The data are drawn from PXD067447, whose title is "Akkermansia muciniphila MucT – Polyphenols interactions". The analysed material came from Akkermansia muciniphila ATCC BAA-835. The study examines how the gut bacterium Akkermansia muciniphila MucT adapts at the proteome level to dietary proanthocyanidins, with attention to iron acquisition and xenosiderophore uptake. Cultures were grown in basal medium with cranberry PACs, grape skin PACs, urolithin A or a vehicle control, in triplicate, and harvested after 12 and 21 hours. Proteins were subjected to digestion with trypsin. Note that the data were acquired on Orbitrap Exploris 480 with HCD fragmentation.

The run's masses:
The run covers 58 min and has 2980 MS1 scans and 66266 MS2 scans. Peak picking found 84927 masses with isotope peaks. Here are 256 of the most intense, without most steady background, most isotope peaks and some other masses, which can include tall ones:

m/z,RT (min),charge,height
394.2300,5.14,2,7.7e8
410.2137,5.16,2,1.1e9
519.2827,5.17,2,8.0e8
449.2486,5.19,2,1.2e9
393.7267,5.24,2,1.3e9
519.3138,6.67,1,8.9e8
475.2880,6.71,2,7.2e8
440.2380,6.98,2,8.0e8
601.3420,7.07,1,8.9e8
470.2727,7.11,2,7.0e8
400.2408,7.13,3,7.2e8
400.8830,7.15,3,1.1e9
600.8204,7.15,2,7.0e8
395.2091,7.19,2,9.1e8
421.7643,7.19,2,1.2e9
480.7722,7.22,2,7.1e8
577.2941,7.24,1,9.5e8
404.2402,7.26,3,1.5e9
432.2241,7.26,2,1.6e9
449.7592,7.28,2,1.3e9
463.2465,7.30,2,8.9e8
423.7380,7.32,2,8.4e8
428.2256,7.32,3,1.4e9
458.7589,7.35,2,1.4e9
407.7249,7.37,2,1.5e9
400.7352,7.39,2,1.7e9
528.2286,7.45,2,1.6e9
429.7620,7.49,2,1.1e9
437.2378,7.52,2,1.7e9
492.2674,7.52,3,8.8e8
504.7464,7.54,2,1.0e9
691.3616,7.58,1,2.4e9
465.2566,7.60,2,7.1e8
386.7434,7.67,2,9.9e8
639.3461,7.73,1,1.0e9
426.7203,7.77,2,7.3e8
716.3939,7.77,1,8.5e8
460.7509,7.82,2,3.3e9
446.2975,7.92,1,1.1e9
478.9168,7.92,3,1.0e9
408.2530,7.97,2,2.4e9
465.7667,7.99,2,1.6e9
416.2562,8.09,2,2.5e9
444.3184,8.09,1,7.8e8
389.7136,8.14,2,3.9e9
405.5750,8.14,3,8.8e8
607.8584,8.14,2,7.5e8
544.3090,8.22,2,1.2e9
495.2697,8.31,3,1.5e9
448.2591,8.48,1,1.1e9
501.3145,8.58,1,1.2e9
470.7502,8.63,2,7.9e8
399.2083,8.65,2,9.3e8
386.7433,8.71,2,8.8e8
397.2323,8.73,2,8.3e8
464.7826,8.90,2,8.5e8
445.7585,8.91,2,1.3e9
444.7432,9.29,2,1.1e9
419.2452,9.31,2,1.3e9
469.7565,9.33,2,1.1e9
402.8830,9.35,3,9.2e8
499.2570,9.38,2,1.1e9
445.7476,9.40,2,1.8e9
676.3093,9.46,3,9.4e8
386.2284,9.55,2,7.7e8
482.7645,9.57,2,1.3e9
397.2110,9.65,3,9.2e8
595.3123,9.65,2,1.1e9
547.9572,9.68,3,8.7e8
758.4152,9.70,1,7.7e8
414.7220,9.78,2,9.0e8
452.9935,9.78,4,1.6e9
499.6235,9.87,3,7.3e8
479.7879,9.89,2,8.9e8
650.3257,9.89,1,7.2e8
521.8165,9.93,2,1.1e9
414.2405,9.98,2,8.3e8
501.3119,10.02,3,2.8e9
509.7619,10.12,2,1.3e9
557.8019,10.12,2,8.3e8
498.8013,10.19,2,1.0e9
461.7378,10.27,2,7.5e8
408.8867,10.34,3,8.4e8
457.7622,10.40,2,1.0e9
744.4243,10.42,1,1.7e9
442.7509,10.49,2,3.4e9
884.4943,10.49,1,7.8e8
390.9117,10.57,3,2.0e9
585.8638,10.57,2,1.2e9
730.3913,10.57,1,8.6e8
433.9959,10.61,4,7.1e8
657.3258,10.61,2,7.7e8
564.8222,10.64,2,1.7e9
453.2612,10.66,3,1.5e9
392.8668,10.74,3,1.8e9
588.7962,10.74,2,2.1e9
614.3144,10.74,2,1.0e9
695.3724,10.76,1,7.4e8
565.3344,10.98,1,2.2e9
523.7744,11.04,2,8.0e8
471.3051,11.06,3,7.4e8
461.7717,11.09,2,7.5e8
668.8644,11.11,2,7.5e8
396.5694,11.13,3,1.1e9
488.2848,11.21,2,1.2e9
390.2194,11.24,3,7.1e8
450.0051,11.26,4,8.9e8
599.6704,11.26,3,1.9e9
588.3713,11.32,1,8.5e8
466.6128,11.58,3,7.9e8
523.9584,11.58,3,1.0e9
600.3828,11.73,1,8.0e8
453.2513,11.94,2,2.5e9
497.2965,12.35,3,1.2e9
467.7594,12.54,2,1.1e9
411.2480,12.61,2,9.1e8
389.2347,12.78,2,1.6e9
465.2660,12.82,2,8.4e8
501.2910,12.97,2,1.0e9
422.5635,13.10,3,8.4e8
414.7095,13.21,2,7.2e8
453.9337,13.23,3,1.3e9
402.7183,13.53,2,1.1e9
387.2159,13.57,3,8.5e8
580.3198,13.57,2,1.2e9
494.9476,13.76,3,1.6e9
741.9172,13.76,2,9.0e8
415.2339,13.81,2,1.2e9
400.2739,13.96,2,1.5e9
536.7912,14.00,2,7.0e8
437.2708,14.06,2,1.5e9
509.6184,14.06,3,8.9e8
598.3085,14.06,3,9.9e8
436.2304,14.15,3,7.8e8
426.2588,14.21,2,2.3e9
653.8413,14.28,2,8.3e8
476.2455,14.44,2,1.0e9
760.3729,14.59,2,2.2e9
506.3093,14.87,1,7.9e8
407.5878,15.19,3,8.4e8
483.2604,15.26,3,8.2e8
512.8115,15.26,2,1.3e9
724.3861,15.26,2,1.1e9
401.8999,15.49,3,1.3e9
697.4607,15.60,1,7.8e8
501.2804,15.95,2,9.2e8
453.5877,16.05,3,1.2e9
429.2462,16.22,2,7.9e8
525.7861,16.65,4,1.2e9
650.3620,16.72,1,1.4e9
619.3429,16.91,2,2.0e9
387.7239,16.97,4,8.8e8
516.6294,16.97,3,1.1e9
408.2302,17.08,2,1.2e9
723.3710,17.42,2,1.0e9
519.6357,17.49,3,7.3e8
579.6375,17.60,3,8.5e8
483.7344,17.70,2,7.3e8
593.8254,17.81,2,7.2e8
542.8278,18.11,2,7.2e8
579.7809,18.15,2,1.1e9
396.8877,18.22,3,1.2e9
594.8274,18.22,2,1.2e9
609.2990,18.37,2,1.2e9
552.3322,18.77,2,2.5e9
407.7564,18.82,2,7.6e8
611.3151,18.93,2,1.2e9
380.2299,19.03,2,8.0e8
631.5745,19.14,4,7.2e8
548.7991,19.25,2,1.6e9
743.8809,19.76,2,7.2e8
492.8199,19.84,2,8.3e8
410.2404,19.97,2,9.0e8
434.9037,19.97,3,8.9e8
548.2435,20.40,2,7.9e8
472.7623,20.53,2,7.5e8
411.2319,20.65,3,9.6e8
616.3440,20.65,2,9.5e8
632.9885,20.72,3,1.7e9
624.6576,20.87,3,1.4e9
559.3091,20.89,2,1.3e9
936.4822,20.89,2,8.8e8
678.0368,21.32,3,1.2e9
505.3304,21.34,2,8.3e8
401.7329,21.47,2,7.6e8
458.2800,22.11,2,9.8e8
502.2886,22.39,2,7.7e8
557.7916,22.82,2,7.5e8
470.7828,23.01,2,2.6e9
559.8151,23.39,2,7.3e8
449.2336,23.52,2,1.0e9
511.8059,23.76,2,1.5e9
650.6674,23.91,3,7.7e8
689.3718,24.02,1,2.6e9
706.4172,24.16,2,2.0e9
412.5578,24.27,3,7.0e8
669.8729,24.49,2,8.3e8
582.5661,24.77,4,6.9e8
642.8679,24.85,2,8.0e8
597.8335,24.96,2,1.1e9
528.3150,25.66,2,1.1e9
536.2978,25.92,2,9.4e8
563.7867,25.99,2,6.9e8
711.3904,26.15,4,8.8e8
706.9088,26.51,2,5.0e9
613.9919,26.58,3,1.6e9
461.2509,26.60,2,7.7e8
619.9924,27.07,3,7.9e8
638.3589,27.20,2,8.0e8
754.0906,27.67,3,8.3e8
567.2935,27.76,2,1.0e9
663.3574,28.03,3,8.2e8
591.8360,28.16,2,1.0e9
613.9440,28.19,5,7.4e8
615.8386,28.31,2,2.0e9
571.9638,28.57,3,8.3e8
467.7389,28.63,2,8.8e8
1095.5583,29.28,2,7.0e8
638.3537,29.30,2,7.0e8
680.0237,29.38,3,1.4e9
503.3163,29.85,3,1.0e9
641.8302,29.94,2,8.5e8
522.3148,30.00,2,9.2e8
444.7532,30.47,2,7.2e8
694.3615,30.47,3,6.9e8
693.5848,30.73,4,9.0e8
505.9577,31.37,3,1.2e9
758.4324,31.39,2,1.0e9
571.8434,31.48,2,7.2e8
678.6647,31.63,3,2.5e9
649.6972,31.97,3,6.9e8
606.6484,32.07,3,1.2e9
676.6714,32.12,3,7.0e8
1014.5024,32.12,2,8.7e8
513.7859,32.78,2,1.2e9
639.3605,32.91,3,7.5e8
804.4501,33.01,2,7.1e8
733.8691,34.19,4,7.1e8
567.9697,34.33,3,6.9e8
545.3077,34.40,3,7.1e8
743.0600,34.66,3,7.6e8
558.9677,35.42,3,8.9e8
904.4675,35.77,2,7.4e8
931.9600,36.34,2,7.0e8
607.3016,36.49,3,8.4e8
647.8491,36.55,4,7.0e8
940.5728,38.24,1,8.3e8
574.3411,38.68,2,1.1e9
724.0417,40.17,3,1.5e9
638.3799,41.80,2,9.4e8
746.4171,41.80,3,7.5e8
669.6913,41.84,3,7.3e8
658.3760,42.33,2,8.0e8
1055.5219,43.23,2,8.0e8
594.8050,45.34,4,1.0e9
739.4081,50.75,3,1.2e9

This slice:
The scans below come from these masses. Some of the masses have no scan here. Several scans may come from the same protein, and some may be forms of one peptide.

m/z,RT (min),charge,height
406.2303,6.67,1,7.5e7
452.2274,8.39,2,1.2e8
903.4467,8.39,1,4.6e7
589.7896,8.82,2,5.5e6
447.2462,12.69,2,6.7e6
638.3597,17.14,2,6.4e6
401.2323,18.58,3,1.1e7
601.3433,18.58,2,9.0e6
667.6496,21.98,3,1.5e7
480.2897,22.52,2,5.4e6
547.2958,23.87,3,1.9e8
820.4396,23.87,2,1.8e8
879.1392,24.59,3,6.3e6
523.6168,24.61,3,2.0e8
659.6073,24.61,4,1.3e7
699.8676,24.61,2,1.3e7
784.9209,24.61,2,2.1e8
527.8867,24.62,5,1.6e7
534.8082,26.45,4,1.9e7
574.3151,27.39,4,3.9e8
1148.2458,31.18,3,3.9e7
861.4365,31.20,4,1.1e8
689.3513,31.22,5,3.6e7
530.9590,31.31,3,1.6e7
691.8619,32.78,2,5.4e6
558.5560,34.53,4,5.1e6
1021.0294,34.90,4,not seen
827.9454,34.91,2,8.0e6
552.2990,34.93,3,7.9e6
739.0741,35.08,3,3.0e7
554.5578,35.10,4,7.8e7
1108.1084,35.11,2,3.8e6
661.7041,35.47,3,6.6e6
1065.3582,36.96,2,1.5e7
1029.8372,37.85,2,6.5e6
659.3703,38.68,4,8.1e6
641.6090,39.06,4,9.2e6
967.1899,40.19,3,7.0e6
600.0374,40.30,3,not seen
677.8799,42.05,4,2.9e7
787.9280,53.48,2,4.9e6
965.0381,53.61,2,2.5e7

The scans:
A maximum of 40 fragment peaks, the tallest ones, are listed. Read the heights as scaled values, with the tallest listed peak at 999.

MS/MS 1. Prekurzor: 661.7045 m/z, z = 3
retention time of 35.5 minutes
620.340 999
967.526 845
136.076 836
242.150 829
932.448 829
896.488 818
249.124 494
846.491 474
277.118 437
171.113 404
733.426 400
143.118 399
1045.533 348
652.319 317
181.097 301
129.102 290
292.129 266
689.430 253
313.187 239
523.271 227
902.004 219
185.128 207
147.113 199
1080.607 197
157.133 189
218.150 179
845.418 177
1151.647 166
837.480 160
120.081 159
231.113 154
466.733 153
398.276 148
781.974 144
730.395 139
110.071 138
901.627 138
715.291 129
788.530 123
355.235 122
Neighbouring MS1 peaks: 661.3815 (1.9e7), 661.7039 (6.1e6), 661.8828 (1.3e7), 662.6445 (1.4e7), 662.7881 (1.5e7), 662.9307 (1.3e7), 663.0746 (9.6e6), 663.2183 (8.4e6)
Fragment ions: 110.071 immonium H, 129.102 y1-H2O, 136.076 immonium Y, 147.113 y1, 292.129 b2, 689.430 y12++, 781.974 y14++, 788.530 y7, 837.480 y15-H2O++, 846.491 y15++, 902.004 y16-NH3++
Interpretation: YQEANPEHLISLLKTVK (prob. 90%)
Source protein: DUF4340 domain-containing protein (Amuc_0006, B2UL64)
Probably mixed in: GIALAYLPAAYAK, 2+, precursor 661.38. Ions: 171.113 b2, 218.150 y2, 242.150 b3, 355.235 b4, 620.340 y6, 733.426 y7, 896.488 y8, 967.526 y9, 1080.607 y10, 1151.647 y11

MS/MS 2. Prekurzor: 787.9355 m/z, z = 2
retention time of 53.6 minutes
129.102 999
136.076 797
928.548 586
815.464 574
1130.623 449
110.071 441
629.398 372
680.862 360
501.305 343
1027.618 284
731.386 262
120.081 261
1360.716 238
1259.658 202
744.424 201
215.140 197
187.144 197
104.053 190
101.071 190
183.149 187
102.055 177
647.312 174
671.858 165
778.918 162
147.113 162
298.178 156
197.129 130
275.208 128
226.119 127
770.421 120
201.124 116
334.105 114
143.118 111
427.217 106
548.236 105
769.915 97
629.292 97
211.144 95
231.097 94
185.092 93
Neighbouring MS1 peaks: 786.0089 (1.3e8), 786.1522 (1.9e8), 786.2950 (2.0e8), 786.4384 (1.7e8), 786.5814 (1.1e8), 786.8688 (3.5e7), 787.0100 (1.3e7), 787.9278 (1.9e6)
Fragment ions: 102.055 immonium E, 129.102 y1-H2O, 147.113 y1, 187.144 a2, 197.129 b2-H2O, 215.140 b2, 231.097 int(TE), 275.208 y2, 298.178 b3-H2O, 334.105 int(TEC), 427.217 b4-H2O, 501.305 y4, 548.236 b5, 629.292 b6-H2O, 629.398 y5, 647.312 b6, 671.858 y12-H2O++, 680.862 y12++, 731.386 y13++, 744.424 y6, 778.918 p-H2O++, 815.464 y7, 928.548 y8, 1027.618 y9, 1130.623 y10, 1259.658 y11, 1360.716 y12
Interpretation: LTTECVIADKPEKK (prob. 90%)
Source protein: Chaperonin GroEL (groEL, B2UKV8)

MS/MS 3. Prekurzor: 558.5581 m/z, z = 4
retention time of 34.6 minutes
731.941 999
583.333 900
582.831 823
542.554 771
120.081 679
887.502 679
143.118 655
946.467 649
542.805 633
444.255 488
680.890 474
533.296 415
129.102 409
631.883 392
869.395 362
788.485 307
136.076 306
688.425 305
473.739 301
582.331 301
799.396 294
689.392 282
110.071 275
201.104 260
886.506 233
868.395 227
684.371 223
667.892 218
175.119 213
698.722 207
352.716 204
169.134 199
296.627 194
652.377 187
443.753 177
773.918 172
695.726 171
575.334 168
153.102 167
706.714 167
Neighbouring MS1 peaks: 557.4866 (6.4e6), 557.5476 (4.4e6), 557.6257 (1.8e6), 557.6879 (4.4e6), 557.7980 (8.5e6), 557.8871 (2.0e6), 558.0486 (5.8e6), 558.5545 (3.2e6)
Fragment ions: 110.071 immonium H, 129.102 y1-H2O, 136.076 immonium Y, 542.554 p-CH4SO++++, 542.805 p-CH4SO++++ isotope, 631.883 y10++, 652.377 y16+++, 688.425 y11++, 731.941 y12++, 788.485 y13++, 799.396 b13-H2O++
Interpretation: M[Oxidation]ENQHLSLLDRVYTVLRK (prob. 90%)
Source protein: YbjN domain-containing protein (Amuc_1940, B2UNN7)

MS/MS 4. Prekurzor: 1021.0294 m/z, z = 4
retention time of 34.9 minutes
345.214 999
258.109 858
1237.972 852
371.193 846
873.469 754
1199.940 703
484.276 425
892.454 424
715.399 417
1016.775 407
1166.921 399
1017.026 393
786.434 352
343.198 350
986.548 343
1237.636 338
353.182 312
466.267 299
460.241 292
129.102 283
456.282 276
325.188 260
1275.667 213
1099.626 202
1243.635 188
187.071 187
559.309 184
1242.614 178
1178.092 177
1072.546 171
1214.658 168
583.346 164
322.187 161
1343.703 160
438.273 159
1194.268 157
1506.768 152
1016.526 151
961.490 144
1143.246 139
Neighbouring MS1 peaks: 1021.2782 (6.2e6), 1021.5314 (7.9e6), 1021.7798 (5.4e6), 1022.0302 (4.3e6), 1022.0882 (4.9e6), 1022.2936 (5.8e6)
Fragment ions: 129.102 y1-H2O, 187.071 b2, 258.109 b3, 343.198 a4, 345.214 y3, 353.182 b4-H2O, 371.193 b4, 456.282 a5, 460.241 y4, 466.267 b5-H2O, 484.276 b5, 559.309 y5, 583.346 b6, 715.399 y7, 786.434 y8, 873.469 y9, 961.490 y18++, 986.548 y10, 1016.526 p-H2O++++, 1016.775 p-NH3++++, 1017.026 p-NH3++++ isotope, 1099.626 y11, 1143.246 y32+++, 1166.921 y33+++, 1178.092 y22++, 1199.940 y34+++, 1214.658 y12, 1237.636 y35+++, 1237.972 y35+++ isotope, 1242.614 y23++, 1343.703 y13, 1506.768 y14
Interpretation: EGALIVANVKGMKNTAEGYNVATDKYEDLLSAGVVDPTK (prob. 99%)
Source protein: Chaperonin GroEL (groEL, B2UKV8)

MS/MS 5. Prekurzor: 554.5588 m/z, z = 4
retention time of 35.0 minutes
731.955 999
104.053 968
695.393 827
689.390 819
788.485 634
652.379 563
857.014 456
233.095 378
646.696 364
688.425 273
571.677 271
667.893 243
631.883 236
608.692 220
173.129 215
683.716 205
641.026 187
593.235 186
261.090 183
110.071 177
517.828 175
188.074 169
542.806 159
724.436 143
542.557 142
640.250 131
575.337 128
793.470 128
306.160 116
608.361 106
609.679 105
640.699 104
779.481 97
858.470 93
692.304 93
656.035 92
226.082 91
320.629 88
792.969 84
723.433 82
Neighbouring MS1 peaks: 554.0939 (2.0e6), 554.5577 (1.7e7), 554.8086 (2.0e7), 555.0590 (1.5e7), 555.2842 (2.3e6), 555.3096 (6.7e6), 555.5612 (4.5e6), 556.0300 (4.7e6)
Compared with scan 3, this peptide measures about 16.00 Da lighter. The peaks in common include scan 3's y10++, y11++, y13++ and y16+++.
Fragment ions: 104.053 immonium M, 110.071 immonium H, 233.095 a2, 261.090 b2, 320.629 b5++, 517.828 y8++, 571.677 y14+++, 575.337 y9++, 631.883 y10++, 640.250 b5, 652.379 y16+++, 688.425 y11++, 695.393 y17+++, 723.433 y12-NH3++, 779.481 y6, 788.485 y13++, 857.014 y14++
Interpretation: MENQHLSLLDRVYTVLRK (prob. 99%)
Source protein: YbjN domain-containing protein (Amuc_1940, B2UNN7)

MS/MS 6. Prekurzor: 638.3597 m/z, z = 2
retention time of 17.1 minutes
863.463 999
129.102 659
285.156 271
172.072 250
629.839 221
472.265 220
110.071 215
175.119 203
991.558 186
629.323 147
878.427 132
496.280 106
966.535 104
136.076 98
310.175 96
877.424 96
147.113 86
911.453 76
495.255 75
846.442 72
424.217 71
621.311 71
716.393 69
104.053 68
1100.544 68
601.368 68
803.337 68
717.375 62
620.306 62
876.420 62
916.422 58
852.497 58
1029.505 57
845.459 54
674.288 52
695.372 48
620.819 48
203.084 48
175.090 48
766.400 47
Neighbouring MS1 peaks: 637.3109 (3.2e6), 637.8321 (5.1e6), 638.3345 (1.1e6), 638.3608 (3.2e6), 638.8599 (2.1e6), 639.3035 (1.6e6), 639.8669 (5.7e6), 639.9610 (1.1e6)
Fragment ions: 129.102 y1-H2O, 136.076 immonium Y, 147.113 y1, 172.072 b2, 285.156 b3, 310.175 y2, 424.217 y3, 495.255 y4, 496.280 y9++, 629.839 p-NH3++, 695.372 y6, 845.459 y8-H2O, 846.442 y8-NH3, 852.497 b9, 863.463 y8, 966.535 b10, 991.558 y9
Interpretation: NGLKPASIANYK (prob. 99%)
Source protein: Integrase family protein (Amuc_1378, B2UKS9)

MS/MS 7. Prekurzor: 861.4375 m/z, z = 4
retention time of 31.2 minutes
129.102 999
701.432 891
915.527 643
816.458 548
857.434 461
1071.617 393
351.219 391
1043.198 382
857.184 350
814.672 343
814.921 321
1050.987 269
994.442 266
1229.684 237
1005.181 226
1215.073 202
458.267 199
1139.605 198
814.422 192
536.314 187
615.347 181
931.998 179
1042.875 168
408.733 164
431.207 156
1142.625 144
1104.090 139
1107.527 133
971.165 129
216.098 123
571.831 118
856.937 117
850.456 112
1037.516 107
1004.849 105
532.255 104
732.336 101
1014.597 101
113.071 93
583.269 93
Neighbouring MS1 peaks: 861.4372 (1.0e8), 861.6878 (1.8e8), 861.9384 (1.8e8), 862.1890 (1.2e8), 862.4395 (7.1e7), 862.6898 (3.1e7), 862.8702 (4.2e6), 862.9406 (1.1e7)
Fragment ions: 216.098 int(NT), 351.219 y6++, 408.733 y7++, 431.207 b4, 458.267 y8++, 532.255 b5, 536.314 y10++, 571.831 y11++, 583.269 b11++, 615.347 y12++, 701.432 y6, 732.336 b7, 814.422 y30++++, 814.672 y30++++ isotope, 814.921 y30++++ 2nd isotope, 816.458 y7, 856.937 p-H2O++++, 857.184 p-NH3++++, 857.434 p-NH3++++ isotope, 915.527 y8, 931.998 y17++, 971.165 y27+++, 994.442 b18++, 1004.849 y28+++, 1005.181 y28+++ isotope, 1014.597 y9, 1050.987 b19++, 1071.617 y10, 1104.090 y20++, 1107.527 b20++, 1139.605 y21++, 1215.073 b23++, 1229.684 y12
Interpretation: GMKNTAEGYNVATDKYEDLLSAGVVDPTKVTR (prob. 99%)
Source protein: Chaperonin GroEL (groEL, B2UKV8)

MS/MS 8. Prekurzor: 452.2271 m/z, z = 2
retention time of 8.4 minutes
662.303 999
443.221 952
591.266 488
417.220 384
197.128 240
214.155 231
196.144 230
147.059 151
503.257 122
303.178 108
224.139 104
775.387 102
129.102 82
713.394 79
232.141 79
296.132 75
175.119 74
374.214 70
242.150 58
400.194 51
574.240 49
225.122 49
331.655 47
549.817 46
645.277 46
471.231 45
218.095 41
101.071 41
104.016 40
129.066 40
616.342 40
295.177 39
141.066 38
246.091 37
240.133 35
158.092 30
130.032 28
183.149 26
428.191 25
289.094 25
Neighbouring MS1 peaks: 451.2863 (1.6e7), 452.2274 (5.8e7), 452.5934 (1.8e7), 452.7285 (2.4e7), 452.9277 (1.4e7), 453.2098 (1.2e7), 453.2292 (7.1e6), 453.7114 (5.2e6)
Fragment ions: 101.071 a1, 129.066 int(AG), 158.092 y1-NH3, 175.119 y1, 214.155 a2, 218.095 int(AC[Propionamide]-CO), 224.139 b2-H2O, 225.122 b2-NH3, 232.141 y2, 242.150 b2, 246.091 int(AC[Propionamide]), 289.094 int(C[Propionamide]N), 295.177 b3-H2O, 303.178 y3, 331.655 y6++, 400.194 y4-NH3, 417.220 y4, 443.221 p-H2O++, 574.240 y5-NH3, 591.266 y5, 645.277 y6-NH3, 662.303 y6, 775.387 y7
Interpretation: QLAC[Propionamide]NAGR (prob. 90%)
Source protein: Chaperonin GroEL (groEL, B2UKV8)

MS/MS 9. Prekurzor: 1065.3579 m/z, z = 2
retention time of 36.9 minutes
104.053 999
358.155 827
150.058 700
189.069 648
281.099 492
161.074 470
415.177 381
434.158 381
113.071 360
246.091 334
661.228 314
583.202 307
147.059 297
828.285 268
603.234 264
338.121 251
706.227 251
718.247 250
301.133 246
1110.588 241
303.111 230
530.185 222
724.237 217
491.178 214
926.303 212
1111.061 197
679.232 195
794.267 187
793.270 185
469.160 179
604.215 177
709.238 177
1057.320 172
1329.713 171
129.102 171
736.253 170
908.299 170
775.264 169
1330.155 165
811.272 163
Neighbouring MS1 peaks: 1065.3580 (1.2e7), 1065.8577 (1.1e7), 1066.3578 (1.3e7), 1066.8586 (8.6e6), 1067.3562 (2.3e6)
Fragment ions: 104.053 immonium M, 150.058 y1, 246.091 int(MGG), 281.099 y2, 303.111 int(GGMG), 338.121 y3, 469.160 y4, 583.202 y6, 706.227 b8-H2O, 724.237 b8, 811.272 b9, 828.285 y9, 926.303 b10
Interpretation: SC[Propionamide]SCGSGASDMGGMGGMGGMGMM (prob. 35%)
Source protein: Chaperonin GroEL (groEL, B2UKV8), if the peptide is right

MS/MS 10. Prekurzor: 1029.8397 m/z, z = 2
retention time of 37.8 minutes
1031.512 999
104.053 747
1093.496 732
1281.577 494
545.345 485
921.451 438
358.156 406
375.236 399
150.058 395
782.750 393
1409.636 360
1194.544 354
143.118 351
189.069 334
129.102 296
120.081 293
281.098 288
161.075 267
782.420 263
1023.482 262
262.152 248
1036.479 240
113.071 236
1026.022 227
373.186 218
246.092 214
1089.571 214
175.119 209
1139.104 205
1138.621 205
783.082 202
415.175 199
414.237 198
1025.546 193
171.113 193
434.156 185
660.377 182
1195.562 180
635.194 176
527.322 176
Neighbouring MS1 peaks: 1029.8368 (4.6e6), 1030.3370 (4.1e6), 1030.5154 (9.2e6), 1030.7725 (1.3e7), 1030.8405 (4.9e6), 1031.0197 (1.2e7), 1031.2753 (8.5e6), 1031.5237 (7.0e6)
Fragment ions: 104.053 immonium M, 150.058 y1, 281.098 y2, 635.194 b8-H2O
Interpretation: SCSCGSGASDMGGMGGMGGMGMM (prob. 60%)
Source protein: Chaperonin GroEL (groEL, B2UKV8), if the peptide is right

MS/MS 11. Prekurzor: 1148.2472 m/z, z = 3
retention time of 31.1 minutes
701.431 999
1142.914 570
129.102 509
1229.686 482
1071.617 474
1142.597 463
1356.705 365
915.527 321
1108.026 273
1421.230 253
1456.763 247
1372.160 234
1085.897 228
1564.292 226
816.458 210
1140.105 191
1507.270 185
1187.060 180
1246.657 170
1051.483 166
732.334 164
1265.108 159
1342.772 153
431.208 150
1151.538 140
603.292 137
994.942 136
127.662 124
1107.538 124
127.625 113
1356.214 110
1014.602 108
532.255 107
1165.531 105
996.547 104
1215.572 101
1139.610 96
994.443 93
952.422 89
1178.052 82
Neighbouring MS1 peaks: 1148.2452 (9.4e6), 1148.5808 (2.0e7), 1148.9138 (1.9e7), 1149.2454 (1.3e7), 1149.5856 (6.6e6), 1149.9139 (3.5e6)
The same neutral mass as scan 7, at another charge and at about the same time. Recurring here: scan 7's b18++, y6, y7, y8, y9, y10, y12 and y21++.
Fragment ions: 431.208 b4, 532.255 b5, 603.292 b6, 701.431 y6, 732.334 b7, 816.458 y7, 915.527 y8, 952.422 b9, 994.443 b18++, 994.942 b18++ isotope, 1014.602 y9, 1071.617 y10, 1139.610 y21++, 1140.105 y21++ isotope, 1165.531 b11, 1178.052 b22-NH3++, 1229.686 y12, 1342.772 y13
Interpretation: GMKNTAEGYNVATDKYEDLLSAGVVDPTKVTR (prob. 90%)
Source protein: Chaperonin GroEL (groEL, B2UKV8)

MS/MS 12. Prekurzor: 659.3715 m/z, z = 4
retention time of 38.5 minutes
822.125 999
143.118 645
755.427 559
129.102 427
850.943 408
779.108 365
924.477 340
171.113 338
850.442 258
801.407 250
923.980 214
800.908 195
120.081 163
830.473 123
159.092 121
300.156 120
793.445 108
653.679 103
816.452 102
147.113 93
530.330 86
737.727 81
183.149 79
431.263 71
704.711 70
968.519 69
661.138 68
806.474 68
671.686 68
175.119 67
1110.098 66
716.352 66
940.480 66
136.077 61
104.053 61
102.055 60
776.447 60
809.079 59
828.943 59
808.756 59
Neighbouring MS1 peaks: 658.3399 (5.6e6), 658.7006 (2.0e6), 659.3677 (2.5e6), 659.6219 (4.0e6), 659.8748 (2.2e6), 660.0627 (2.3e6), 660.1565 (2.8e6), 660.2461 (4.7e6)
Fragment ions: 102.055 immonium E, 129.102 y1-H2O, 143.118 a2, 147.113 y1, 171.113 b2, 300.156 b3, 431.263 y4, 530.330 y5, 755.427 y21+++, 779.108 y22+++, 822.125 y23+++, 828.943 y16++
Interpretation: AVEAPLRQLAC[Propionamide]NAGREGALIVANVK (prob. 30%)
Source protein: Chaperonin GroEL (groEL, B2UKV8), if the peptide is right

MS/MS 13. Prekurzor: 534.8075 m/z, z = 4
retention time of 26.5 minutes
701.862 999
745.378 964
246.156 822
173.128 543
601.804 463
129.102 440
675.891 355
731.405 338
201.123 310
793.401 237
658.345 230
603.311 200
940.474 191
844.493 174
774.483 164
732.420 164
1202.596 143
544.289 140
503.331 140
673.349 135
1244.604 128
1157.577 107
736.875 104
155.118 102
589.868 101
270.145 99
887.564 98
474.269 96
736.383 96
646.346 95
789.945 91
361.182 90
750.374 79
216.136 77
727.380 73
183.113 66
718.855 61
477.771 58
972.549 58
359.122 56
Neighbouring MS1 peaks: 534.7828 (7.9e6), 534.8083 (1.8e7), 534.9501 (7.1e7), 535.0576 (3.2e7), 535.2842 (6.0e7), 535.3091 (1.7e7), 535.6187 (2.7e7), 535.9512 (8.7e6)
Fragment ions: 129.102 y1-H2O, 216.136 b2, 503.331 y4, 589.868 y10++, 673.349 b6, 675.891 y12++, 732.420 y13++, 774.483 y7, 789.945 y14++, 887.564 y8, 940.474 b9-H2O
Interpretation: SKQLTDIGDYKITGLSIRK (prob. 90%)
Source protein: DUF4340 domain-containing protein (Amuc_0006, B2UL64)
Probably mixed in: LSSIDDQIKEIDAR, 3+, precursor 534.95. Ions: 201.123 b2, 246.156 y2, 361.182 y3, 474.269 y4, 603.311 y5, 731.405 y6, 844.493 y7, 972.549 y8, 1202.596 y10

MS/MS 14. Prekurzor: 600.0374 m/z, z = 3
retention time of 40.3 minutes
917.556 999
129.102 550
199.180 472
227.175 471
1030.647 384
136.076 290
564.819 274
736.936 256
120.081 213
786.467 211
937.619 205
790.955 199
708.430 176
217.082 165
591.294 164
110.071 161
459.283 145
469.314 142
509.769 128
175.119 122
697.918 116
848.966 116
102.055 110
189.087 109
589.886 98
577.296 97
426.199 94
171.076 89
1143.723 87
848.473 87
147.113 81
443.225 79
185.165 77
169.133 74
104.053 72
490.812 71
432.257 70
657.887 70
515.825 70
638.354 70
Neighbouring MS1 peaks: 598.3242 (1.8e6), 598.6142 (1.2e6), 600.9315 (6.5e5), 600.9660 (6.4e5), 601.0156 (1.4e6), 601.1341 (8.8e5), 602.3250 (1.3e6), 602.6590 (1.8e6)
Fragment ions: 120.081 immonium F, 175.119 y1, 199.180 a2, 227.175 b2, 432.257 y4, 459.283 y8++, 515.825 y9++, 638.354 b7-NH3, 708.430 y13++, 736.936 y14++, 786.467 y15++, 917.556 y8, 1030.647 y9, 1143.723 y10
Interpretation: ILVGTGNILPLFKSGIR (prob. 99%)
Source protein: DUF4340 domain-containing protein (Amuc_0006, B2UL64)

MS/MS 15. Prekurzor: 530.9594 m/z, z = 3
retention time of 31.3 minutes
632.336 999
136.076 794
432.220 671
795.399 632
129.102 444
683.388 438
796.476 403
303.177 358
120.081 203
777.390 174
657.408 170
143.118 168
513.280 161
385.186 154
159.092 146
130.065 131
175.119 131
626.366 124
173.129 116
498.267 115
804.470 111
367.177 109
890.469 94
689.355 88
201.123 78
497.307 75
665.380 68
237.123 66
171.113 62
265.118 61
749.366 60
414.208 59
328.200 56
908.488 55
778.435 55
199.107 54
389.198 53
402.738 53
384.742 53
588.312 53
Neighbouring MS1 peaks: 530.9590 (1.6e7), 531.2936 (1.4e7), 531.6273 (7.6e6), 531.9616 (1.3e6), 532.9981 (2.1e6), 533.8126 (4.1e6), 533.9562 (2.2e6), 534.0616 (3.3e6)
Fragment ions: 136.076 immonium Y, 143.118 a2, 159.092 immonium W, 171.113 b2, 173.129 int(TV-CO), 175.119 y1, 199.107 int(PT), 201.123 int(TV), 237.123 int(YT-CO), 265.118 int(YT), 303.177 y3, 367.177 int(PTW-H2O), 385.186 int(PTW), 389.198 y7-H2O++, 414.208 y4-H2O, 432.220 y4, 497.307 b5, 498.267 int(PTWL), 513.280 y5-H2O, 632.336 y6, 665.380 b6-H2O, 683.388 b6, 777.390 y7-H2O, 795.399 y7, 796.476 b7, 890.469 y8-H2O, 908.488 y8
Interpretation: GIKPTWLYTVEGAR (prob. 99%)
Source protein: DUF4340 domain-containing protein (Amuc_0006, B2UL64)

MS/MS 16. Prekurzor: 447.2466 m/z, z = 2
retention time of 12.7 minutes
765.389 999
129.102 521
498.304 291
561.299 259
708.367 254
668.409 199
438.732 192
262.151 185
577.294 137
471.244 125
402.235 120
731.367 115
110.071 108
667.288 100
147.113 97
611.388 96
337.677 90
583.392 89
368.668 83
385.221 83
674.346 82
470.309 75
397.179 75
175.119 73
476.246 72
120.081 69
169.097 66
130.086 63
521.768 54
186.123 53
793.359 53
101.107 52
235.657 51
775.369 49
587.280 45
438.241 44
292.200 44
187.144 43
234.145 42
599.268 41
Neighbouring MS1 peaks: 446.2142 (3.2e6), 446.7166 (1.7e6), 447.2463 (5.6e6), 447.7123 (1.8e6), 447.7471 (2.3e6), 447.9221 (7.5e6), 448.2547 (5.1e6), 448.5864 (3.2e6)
Fragment ions: 101.107 a1, 120.081 immonium F, 169.097 b2-NH3, 175.119 y1, 186.123 b2, 262.151 y2, 438.241 p-H2O++, 438.732 p-NH3++, 561.299 y5, 708.367 y6, 765.389 y7
Interpretation: KGFLGESR (prob. 99%)
Source protein: Aldo/keto reductase (Amuc_1802, B2UN09)
Probably mixed in: VRELLGPTNSQK, 3+, precursor 447.92. Ions: 147.113 y1, 385.221 b3, 476.246 y4, 498.304 b4, 577.294 y5, 611.388 b5, 668.409 b6, 674.346 y6, 731.367 y7

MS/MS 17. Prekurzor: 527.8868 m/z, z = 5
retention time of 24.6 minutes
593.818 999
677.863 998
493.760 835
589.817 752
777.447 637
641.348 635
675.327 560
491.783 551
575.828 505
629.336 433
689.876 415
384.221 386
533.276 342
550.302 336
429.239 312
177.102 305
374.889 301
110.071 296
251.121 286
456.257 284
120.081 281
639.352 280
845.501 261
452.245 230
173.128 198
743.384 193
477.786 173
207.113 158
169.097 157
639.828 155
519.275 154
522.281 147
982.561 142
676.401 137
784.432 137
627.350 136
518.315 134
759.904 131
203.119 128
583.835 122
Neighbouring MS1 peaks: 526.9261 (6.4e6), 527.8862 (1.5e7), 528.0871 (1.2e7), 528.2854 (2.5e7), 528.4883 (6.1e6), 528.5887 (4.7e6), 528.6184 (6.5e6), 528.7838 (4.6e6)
Fragment ions: 110.071 immonium H, 169.097 int(PA), 207.113 b5+++, 384.221 b10+++, 429.239 y7++, 452.245 y12+++, 491.783 b8++, 493.760 y8++, 550.302 y9++, 575.828 b10++, 593.818 y10++, 629.336 y11++, 641.348 b11++, 677.863 y12++, 689.876 b12++, 743.384 y13++, 759.904 b14-H2O++, 845.501 b7, 982.561 b8
Interpretation: DHRPLLLHPAMPASIEINNRGQR (prob. 90%)
Source protein: DUF4340 domain-containing protein (Amuc_0006, B2UL64)

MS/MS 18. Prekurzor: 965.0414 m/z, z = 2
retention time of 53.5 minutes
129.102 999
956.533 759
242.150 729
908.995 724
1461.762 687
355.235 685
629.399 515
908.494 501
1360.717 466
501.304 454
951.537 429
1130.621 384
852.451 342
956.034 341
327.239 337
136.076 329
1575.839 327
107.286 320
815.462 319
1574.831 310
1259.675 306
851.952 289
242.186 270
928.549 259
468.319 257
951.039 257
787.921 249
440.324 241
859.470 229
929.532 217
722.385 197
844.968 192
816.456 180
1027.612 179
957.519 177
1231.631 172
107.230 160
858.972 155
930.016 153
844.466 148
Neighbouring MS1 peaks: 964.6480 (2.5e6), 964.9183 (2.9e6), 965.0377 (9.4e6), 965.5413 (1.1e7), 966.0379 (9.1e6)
Compared with scan 2, the neutral mass is about 354.21 Da heavier. Shared peaks include scan 2's y4, y5, y7, y8, y9, y10, y11 and y12.
Fragment ions: 129.102 y1-H2O, 242.150 b3, 327.239 a4, 355.235 b4, 440.324 a5, 468.319 b5, 501.304 y4, 629.399 y5, 722.385 y13-H2O++, 787.921 y14++, 815.462 y7, 844.466 y15++, 844.968 y15++ isotope, 928.549 y8, 929.532 y17++, 956.034 p-H2O++, 956.533 p-NH3++, 1027.612 y9, 1130.621 y10, 1259.675 y11, 1360.717 y12, 1461.762 y13, 1574.831 y14, 1575.839 y14 isotope
Interpretation: AGLLLTTECVIADKPEKK (prob. 99%)
Source protein: Chaperonin GroEL (groEL, B2UKV8)

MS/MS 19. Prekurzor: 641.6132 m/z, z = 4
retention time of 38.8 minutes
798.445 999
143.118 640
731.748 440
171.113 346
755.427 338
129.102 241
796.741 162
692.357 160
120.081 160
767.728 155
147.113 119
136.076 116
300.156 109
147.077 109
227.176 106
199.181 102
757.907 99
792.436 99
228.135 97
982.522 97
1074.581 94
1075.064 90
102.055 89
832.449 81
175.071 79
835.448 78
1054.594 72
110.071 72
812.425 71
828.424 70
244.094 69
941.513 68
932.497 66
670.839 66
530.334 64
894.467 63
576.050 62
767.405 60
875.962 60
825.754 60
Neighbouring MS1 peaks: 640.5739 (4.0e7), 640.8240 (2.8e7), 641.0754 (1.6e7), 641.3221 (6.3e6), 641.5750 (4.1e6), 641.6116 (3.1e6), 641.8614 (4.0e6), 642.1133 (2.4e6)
Fragment ions: 102.055 immonium E, 129.102 y1-H2O, 143.118 a2, 147.113 y1, 171.113 b2, 199.181 int(LI-CO), 227.176 int(LI), 300.156 b3, 530.334 y5, 731.748 y21+++, 755.427 y22+++, 757.907 y15++, 767.405 b15-NH3++, 798.445 y23+++
Interpretation: AVEAPLRQLACNAGREGALIVANVK (prob. 90%)
Source protein: Chaperonin GroEL (groEL, B2UKV8)

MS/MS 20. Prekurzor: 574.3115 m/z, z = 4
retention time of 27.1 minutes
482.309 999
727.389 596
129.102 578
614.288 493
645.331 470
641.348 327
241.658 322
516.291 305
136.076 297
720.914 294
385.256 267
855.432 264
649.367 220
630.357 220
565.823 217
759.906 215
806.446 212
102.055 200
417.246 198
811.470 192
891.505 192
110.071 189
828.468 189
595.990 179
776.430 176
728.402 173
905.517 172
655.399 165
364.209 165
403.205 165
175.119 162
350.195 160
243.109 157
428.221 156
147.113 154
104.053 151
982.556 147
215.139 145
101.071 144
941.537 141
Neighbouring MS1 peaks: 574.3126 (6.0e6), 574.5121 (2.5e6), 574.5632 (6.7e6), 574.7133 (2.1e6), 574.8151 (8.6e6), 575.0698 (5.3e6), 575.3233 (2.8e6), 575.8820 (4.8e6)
Fragment ions: 102.055 immonium E, 104.053 immonium M, 110.071 immonium H, 175.119 y1, 403.205 y3, 516.291 y4, 641.348 b11++, 645.331 y5, 759.906 b14-H2O++, 828.468 b7-NH3, 982.556 b8
Interpretation: DHRPLLLHPAMPASIEINNR (prob. 90%)
Source protein: DUF4340 domain-containing protein (Amuc_0006, B2UL64)
Probably mixed in: AGREEALQMLEKKDTLPPIR, 4+, precursor 574.57. Ions: 385.256 y3, 482.309 y4, 614.288 b6, 811.470 y7, 855.432 b8

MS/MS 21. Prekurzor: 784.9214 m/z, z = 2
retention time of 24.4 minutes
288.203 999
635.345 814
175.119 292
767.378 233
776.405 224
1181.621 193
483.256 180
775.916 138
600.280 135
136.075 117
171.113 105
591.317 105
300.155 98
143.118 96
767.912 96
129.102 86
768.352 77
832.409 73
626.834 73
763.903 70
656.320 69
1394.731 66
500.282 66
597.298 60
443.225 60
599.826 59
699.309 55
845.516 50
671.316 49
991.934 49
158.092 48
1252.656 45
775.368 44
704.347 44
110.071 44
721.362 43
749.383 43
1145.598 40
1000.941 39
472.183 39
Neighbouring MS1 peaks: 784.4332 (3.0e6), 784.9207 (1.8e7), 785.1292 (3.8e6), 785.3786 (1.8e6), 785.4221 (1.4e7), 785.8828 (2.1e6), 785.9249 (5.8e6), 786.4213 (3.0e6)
Fragment ions: 143.118 a2, 158.092 y1-NH3, 171.113 b2, 175.119 y1, 300.155 b3, 591.317 y11-NH3++, 599.826 y11++, 626.834 y12-NH3++, 635.345 y12++, 704.347 y7, 775.916 p-H2O++, 776.405 p-NH3++, 832.409 y8, 1181.621 y11-NH3, 1252.656 y12-NH3, 1394.731 b14
Interpretation: AVEAPLRQLACNAGR (prob. 90%)
Source protein: Chaperonin GroEL (groEL, B2UKV8)

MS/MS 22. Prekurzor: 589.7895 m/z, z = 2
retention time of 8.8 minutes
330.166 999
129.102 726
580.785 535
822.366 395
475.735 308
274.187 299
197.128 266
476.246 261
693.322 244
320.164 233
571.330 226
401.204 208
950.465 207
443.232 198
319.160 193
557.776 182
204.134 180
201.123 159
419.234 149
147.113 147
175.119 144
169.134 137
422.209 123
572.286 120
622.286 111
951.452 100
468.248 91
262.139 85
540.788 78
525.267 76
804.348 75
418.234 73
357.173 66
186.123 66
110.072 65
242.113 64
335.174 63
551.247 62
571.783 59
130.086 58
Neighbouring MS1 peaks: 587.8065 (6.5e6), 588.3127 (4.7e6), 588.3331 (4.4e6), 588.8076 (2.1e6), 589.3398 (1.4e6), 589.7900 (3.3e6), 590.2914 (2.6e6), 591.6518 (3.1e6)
Fragment ions: 129.102 y1-H2O, 130.086 y1-NH3, 147.113 y1, 186.123 y2-H2O, 201.123 a2, 204.134 y2, 335.174 y3, 422.209 y4, 468.248 b4-H2O, 475.735 y9++, 525.267 y10++, 551.247 y5, 580.785 p-H2O++, 622.286 y6, 693.322 y7, 804.348 y8-H2O, 822.366 y8, 950.465 y9
Interpretation: EVKEAAESMGK (prob. 99%)
Source protein: Integrase family protein (Amuc_1378, B2UKS9)

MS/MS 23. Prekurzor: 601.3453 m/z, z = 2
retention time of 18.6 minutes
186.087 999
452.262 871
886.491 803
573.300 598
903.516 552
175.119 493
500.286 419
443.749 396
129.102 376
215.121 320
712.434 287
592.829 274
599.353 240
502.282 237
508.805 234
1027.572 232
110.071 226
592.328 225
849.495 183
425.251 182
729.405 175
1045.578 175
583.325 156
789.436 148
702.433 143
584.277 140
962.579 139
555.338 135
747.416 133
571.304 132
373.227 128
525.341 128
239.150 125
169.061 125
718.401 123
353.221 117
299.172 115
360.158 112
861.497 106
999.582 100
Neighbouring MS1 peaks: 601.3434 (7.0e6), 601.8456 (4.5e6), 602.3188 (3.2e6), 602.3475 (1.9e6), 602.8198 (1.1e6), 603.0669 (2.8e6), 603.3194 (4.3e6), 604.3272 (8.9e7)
Fragment ions: 169.061 b2-NH3, 175.119 y1, 186.087 b2, 299.172 b3, 443.749 y7-NH3++, 452.262 y7++, 500.286 y8-NH3++, 508.805 y8++, 555.338 y4-NH3, 573.300 int(PAYQL), 592.829 p-NH3++, 718.401 y5-NH3, 729.405 int(PAYQLR), 789.436 y6-NH3, 886.491 y7-NH3, 903.516 y7, 999.582 y8-NH3, 1027.572 b9
Interpretation: ANLPAYQLRR (prob. 90%)
Source protein: Integrase family protein (Amuc_1378, B2UKS9)

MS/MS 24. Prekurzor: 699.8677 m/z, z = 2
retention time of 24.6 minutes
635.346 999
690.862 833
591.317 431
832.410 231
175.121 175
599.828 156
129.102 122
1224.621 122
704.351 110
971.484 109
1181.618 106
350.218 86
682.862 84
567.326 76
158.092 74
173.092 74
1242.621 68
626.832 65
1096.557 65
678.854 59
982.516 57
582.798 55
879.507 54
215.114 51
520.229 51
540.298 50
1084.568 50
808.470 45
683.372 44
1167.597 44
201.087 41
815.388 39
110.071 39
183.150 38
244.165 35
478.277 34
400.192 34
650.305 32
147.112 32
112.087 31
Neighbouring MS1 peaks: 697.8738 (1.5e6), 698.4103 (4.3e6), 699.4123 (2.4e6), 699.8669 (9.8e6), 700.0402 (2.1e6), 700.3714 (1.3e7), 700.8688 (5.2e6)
Compared with scan 21, this peptide measures about 170.11 Da lighter. The two peak together, so the shorter may have broken off the longer in the ion source. The peaks in common include scan 21's y1, y7, y8, y11++ and y12++. Shifted by that mass: that scan's b14 to 1224.621 (b12 here).
Fragment ions: 112.087 immonium R-NH3, 158.092 y1-NH3, 173.092 a2, 175.121 y1, 201.087 b2, 215.114 y2-NH3, 400.192 y4-NH3, 520.229 y5, 567.326 b5, 591.317 y11-NH3++, 599.828 y11++, 626.832 y12-NH3++, 635.346 y12++, 690.862 p-H2O++, 704.351 y7, 808.470 b7, 815.388 y8-NH3, 832.410 y8, 879.507 b8, 971.484 y9-NH3, 982.516 b9, 1084.568 y10-NH3, 1096.557 b10, 1167.597 b11, 1181.618 y11-NH3, 1224.621 b12
Interpretation: EAPLRQLACNAGR (prob. 99%)
Source protein: Chaperonin GroEL (groEL, B2UKV8)

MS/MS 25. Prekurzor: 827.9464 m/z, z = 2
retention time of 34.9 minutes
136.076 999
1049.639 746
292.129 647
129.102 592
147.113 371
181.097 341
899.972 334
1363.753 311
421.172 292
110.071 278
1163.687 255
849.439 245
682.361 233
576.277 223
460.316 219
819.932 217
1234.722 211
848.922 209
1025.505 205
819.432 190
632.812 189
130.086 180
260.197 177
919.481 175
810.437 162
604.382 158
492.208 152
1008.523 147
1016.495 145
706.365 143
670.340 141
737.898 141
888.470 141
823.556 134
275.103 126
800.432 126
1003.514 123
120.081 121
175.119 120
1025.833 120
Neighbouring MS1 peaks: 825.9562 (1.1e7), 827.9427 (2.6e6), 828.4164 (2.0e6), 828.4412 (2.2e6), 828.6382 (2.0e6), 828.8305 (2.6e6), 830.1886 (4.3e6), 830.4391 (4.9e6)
Compared with scan 1, the neutral mass is about 328.21 Da lighter. The peaks in common include scan 1's b2 and y1. Shifted by that mass: scan 1's y7 to 460.316 (y4 here).
Fragment ions: 110.071 immonium H, 129.102 y1-H2O, 130.086 y1-NH3, 136.076 immonium Y, 147.113 y1, 260.197 y2, 275.103 b2-NH3, 292.129 b2, 421.172 b3, 460.316 y4, 492.208 b4, 632.812 b11-H2O++, 737.898 y13-NH3++, 819.432 p-NH3++, 819.932 p-NH3++ isotope, 1049.639 y9, 1163.687 y10, 1234.722 y11, 1363.753 y12
Interpretation: YQEANPEHLISLLK (prob. 99%)
Source protein: DUF4340 domain-containing protein (Amuc_0006, B2UL64)

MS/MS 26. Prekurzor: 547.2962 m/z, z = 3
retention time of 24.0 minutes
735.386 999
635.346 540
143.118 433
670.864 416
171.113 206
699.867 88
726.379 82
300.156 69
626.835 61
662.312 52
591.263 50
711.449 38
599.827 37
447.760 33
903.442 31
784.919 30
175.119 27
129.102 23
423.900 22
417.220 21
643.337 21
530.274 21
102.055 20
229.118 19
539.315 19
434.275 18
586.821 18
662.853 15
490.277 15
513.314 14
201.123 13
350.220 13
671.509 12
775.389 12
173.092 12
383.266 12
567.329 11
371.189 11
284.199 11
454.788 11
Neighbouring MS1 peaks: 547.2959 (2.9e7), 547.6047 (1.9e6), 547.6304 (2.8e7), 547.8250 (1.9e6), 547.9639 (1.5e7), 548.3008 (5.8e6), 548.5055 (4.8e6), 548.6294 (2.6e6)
Compared with scan 21, this peptide measures about 71.04 Da heavier. The peaks in common include scan 21's b2, b3 and y1. Shifted by that mass, divided by the ion's charge: scan 21's y7 to 775.389, y8 to 903.442, y11++ to 635.346, y12++ to 670.864.
Fragment ions: 102.055 immonium E, 143.118 a2, 171.113 b2, 175.119 y1, 201.123 int(VE-CO), 229.118 int(VE), 300.156 b3, 371.189 b4, 417.220 y4, 530.274 y9++, 586.821 y10++, 591.263 y5, 626.835 y11-NH3++, 635.346 y11++, 662.312 y6, 670.864 y12++, 726.379 y13-H2O++, 735.386 y13++, 775.389 y7, 784.919 y14++, 903.442 y8
Interpretation: AVEAPLRQLAC[Propionamide]NAGR (prob. 90%)
Source protein: Chaperonin GroEL (groEL, B2UKV8)

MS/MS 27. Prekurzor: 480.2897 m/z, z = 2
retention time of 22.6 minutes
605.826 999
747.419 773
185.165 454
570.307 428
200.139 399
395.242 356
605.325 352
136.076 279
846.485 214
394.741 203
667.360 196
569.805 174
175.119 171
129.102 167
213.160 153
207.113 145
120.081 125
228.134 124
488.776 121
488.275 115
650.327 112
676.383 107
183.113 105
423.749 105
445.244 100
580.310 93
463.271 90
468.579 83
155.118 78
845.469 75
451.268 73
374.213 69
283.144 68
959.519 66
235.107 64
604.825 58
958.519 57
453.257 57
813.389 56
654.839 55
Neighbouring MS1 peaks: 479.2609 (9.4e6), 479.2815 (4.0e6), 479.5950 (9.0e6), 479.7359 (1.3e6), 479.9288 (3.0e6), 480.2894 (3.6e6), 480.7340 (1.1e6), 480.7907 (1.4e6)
Fragment ions: 129.102 y1-H2O, 185.165 a2, 213.160 b2, 374.213 y7++, 423.749 y8++, 463.271 y4, 676.383 y6, 747.419 y7, 846.485 y8
Interpretation: IVANVKGMK (prob. 98%)
Source protein: Chaperonin GroEL (groEL, B2UKV8)

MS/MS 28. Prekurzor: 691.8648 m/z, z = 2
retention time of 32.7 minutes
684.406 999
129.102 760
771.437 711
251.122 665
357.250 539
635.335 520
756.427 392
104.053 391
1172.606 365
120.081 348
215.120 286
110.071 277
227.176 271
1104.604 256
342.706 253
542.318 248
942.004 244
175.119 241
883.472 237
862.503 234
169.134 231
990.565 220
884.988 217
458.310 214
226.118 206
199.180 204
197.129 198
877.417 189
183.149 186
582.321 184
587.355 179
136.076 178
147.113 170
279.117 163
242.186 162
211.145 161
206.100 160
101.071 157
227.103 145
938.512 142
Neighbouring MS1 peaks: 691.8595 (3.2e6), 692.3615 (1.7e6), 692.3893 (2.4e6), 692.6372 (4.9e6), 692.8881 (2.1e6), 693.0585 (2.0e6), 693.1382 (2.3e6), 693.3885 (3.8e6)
Fragment ions: 101.071 immonium Q, 104.053 immonium M, 120.081 immonium F, 129.102 y1-H2O, 136.076 immonium Y, 147.113 y1, 242.186 y2-H2O, 251.122 a2, 279.117 b2, 357.250 y3, 862.503 y7, 990.565 y9, 1104.604 y10
Interpretation: MFNGATQYLPLK (prob. 90%)
Source protein: Protein translocase subunit SecY (secY, B2UQN0)
Probably mixed in: ILLKLSGEALRSPGSMDNISPEIVAR, 4+, precursor 692.39. Ions: 175.119 y1, 227.176 b2, 458.310 y4, 587.355 y5, 684.406 y6, 771.437 y7

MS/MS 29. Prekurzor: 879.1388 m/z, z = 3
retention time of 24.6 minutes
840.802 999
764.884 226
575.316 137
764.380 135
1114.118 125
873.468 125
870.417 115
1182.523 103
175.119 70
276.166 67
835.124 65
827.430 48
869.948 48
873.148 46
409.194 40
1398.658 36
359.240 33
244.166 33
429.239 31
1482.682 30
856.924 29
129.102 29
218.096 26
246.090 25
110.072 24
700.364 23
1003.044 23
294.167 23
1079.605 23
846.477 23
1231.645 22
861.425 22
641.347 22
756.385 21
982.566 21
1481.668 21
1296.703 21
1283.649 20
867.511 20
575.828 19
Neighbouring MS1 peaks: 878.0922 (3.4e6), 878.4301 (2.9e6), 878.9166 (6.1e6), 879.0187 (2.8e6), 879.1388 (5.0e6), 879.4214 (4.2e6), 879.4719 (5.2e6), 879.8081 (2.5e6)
The same neutral mass as scan 17, in a different charge state and at about the same time. Recurring here: scan 17's b8, b10++, b11++ and y7++.
Fragment ions: 110.072 immonium H, 175.119 y1, 409.194 b3, 429.239 y7++, 575.828 b10++, 641.347 b11++, 827.430 y15++, 840.802 y22+++, 873.468 p-NH3+++, 982.566 b8, 1079.605 b9, 1114.118 y20++
Interpretation: DHRPLLLHPAMPASIEINNRGQR (prob. 90%)
Source protein: DUF4340 domain-containing protein (Amuc_0006, B2UL64)

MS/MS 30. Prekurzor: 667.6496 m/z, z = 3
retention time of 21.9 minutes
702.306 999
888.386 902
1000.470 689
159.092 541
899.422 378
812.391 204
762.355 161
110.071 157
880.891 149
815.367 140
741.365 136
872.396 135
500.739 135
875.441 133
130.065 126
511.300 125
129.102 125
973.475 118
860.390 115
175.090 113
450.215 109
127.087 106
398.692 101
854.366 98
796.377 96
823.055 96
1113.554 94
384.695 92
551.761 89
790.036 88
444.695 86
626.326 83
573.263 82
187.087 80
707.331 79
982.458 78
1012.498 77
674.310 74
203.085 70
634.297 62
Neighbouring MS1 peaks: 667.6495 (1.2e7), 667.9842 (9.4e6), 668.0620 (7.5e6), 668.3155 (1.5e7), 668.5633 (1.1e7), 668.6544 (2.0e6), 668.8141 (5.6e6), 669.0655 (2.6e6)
Fragment ions: 110.071 immonium H, 129.102 y1-H2O, 159.092 immonium W, 444.695 b7++, 450.215 y8++, 500.739 y9++, 511.300 y4, 551.761 b9++, 573.263 b5, 626.326 y5, 674.310 a6, 702.306 b6, 812.391 y7, 860.390 a7, 888.386 b7, 899.422 y8, 982.458 y9-H2O, 1000.470 y9, 1113.554 y10
Interpretation: RGEETEWITSADDHNIK (prob. 99%)
Source protein: YbjN domain-containing protein (Amuc_1940, B2UNN7)

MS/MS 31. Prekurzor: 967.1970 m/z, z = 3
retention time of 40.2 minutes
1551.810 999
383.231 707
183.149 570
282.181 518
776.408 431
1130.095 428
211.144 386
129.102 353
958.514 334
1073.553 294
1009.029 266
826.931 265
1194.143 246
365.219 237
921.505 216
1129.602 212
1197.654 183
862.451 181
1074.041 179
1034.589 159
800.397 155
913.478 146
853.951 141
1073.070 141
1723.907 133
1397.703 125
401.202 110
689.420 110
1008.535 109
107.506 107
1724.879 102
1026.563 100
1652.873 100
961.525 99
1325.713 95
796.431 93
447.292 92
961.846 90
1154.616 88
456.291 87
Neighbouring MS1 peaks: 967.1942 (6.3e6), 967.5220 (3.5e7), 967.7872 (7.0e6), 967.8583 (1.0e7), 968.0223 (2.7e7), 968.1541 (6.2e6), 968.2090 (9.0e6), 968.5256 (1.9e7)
Fragment ions: 401.202 b4, 456.291 y4, 913.478 b18++, 961.525 p-NH3+++, 1008.535 y19++, 1073.070 b20++, 1129.602 y21++, 1130.095 y21++ isotope, 1397.703 b14-NH3
Interpretation: AIDTLKLEGDEATGAQIVYRAVEAPLR (prob. 60%)
Source protein: Chaperonin GroEL (groEL, B2UKV8), if the peptide is right
Probably mixed in: PIATPEQYITMLETAKK, 2+, precursor 967.52. Ions: 211.144 b2, 282.181 b3, 383.231 b4, 447.292 y4, 689.420 y6, 921.505 y8, 1034.589 y9, 1197.654 y10, 1325.713 y11, 1551.810 y13, 1723.907 y15

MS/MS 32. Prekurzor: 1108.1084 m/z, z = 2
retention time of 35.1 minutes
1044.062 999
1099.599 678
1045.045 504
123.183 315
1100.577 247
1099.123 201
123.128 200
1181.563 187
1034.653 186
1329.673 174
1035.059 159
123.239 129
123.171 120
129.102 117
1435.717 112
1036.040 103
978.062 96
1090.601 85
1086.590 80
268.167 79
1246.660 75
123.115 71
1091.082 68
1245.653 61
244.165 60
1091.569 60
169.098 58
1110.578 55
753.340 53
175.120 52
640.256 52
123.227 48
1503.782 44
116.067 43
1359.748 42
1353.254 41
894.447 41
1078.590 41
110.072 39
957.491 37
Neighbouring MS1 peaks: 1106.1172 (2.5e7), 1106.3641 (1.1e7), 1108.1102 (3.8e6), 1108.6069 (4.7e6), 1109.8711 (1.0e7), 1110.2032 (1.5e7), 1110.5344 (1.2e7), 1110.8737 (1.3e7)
Fragment ions: 110.072 immonium H, 129.102 y1-H2O, 640.256 b5, 753.340 b6, 978.062 y16++, 1034.653 y8, 1035.059 b17++, 1099.599 p-NH3++, 1181.563 b10
Interpretation: MENQHLSLLDRVYTVLRK (prob. 90%)
Source protein: YbjN domain-containing protein (Amuc_1940, B2UNN7)

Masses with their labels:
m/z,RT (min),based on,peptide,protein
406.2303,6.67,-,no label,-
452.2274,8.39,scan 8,QLAC[Propionamide]NAGR,groEL
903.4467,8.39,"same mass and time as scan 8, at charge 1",QLAC[Propionamide]NAGR,groEL
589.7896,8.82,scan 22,EVKEAAESMGK,Integrase family protein (B2UKS9)
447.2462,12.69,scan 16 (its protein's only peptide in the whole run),KGFLGESR,Aldo/keto reductase (B2UN09) (rests on one peptide)
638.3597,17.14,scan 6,NGLKPASIANYK,Integrase family protein (B2UKS9)
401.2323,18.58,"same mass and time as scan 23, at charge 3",ANLPAYQLRR,Integrase family protein (B2UKS9)
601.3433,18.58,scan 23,ANLPAYQLRR,Integrase family protein (B2UKS9)
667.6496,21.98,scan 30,RGEETEWITSADDHNIK,YbjN domain-containing protein (B2UNN7)
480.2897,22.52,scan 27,IVANVKGMK,groEL
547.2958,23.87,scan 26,AVEAPLRQLAC[Propionamide]NAGR,groEL
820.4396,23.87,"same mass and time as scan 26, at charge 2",AVEAPLRQLAC[Propionamide]NAGR,groEL
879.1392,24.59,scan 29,DHRPLLLHPAMPASIEINNRGQR,DUF4340 domain-containing protein (B2UL64)
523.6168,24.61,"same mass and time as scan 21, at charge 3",AVEAPLRQLACNAGR,groEL
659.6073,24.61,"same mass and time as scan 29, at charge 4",DHRPLLLHPAMPASIEINNRGQR,DUF4340 domain-containing protein (B2UL64)
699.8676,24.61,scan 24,EAPLRQLACNAGR,groEL
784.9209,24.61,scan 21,AVEAPLRQLACNAGR,groEL
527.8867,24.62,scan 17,DHRPLLLHPAMPASIEINNRGQR,DUF4340 domain-containing protein (B2UL64)
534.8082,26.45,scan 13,SKQLTDIGDYKITGLSIRK,DUF4340 domain-containing protein (B2UL64)
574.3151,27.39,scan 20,DHRPLLLHPAMPASIEINNR,DUF4340 domain-containing protein (B2UL64)
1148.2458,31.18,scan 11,GMKNTAEGYNVATDKYEDLLSAGVVDPTKVTR,groEL
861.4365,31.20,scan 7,GMKNTAEGYNVATDKYEDLLSAGVVDPTKVTR,groEL
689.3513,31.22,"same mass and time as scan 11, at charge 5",GMKNTAEGYNVATDKYEDLLSAGVVDPTKVTR,groEL
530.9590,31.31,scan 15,GIKPTWLYTVEGAR,DUF4340 domain-containing protein (B2UL64)
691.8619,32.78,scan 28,MFNGATQYLPLK,secY
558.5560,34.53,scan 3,M[Oxidation]ENQHLSLLDRVYTVLRK,YbjN domain-containing protein (B2UNN7)
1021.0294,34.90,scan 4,EGALIVANVKGMKNTAEGYNVATDKYEDLLSAGVVDPTK,groEL
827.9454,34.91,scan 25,YQEANPEHLISLLK,DUF4340 domain-containing protein (B2UL64)
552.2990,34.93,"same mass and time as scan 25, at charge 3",YQEANPEHLISLLK,DUF4340 domain-containing protein (B2UL64)
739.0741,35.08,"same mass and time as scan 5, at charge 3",MENQHLSLLDRVYTVLRK,YbjN domain-containing protein (B2UNN7)
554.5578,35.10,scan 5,MENQHLSLLDRVYTVLRK,YbjN domain-containing protein (B2UNN7)
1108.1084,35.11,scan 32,MENQHLSLLDRVYTVLRK,YbjN domain-containing protein (B2UNN7)
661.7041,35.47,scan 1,YQEANPEHLISLLKTVK,DUF4340 domain-containing protein (B2UL64)
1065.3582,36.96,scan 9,SC[Propionamide]SCGSGASDMGGMGGMGGMGMM (only a guess),"groEL, if the peptide is right"
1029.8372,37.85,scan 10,SCSCGSGASDMGGMGGMGGMGMM (uncertain),"groEL, if the peptide is right"
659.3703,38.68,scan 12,AVEAPLRQLAC[Propionamide]NAGREGALIVANVK (only a guess),"groEL, if the peptide is right"
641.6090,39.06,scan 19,AVEAPLRQLACNAGREGALIVANVK,groEL
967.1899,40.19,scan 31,AIDTLKLEGDEATGAQIVYRAVEAPLR (uncertain),"groEL, if the peptide is right"
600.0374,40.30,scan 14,ILVGTGNILPLFKSGIR,DUF4340 domain-containing protein (B2UL64)
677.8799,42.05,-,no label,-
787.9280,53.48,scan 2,LTTECVIADKPEKK,groEL
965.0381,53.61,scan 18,AGLLLTTECVIADKPEKK,groEL

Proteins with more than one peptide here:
- Scans 1, 13, 14, 15, 17, 20, 25 and 29: 7 peptides of DUF4340 domain-containing protein (Amuc_0006, B2UL64). These scans cover residues 183-199, 203-225, 364-382 and 401-431 of its 684 residues.
- Scans 2, 4, 7, 8, 11, 18, 19, 21, 24, 26 and 27: 9 peptides of Chaperonin GroEL (groEL, B2UKV8). These scans cover residues 444-500 and 510-527 of its 550 residues. Scans 9, 10, 12 and 31 may belong here too.
- Scans 3, 5, 30 and 32: 2 peptides of YbjN domain-containing protein (Amuc_1940, B2UNN7). These scans cover residues 1-35 of its 151 residues.
- Scans 6, 22 and 23: 3 peptides of Integrase family protein (Amuc_1378, B2UKS9). These scans cover residues 44-54, 81-90 and 123-134 of its 416 residues.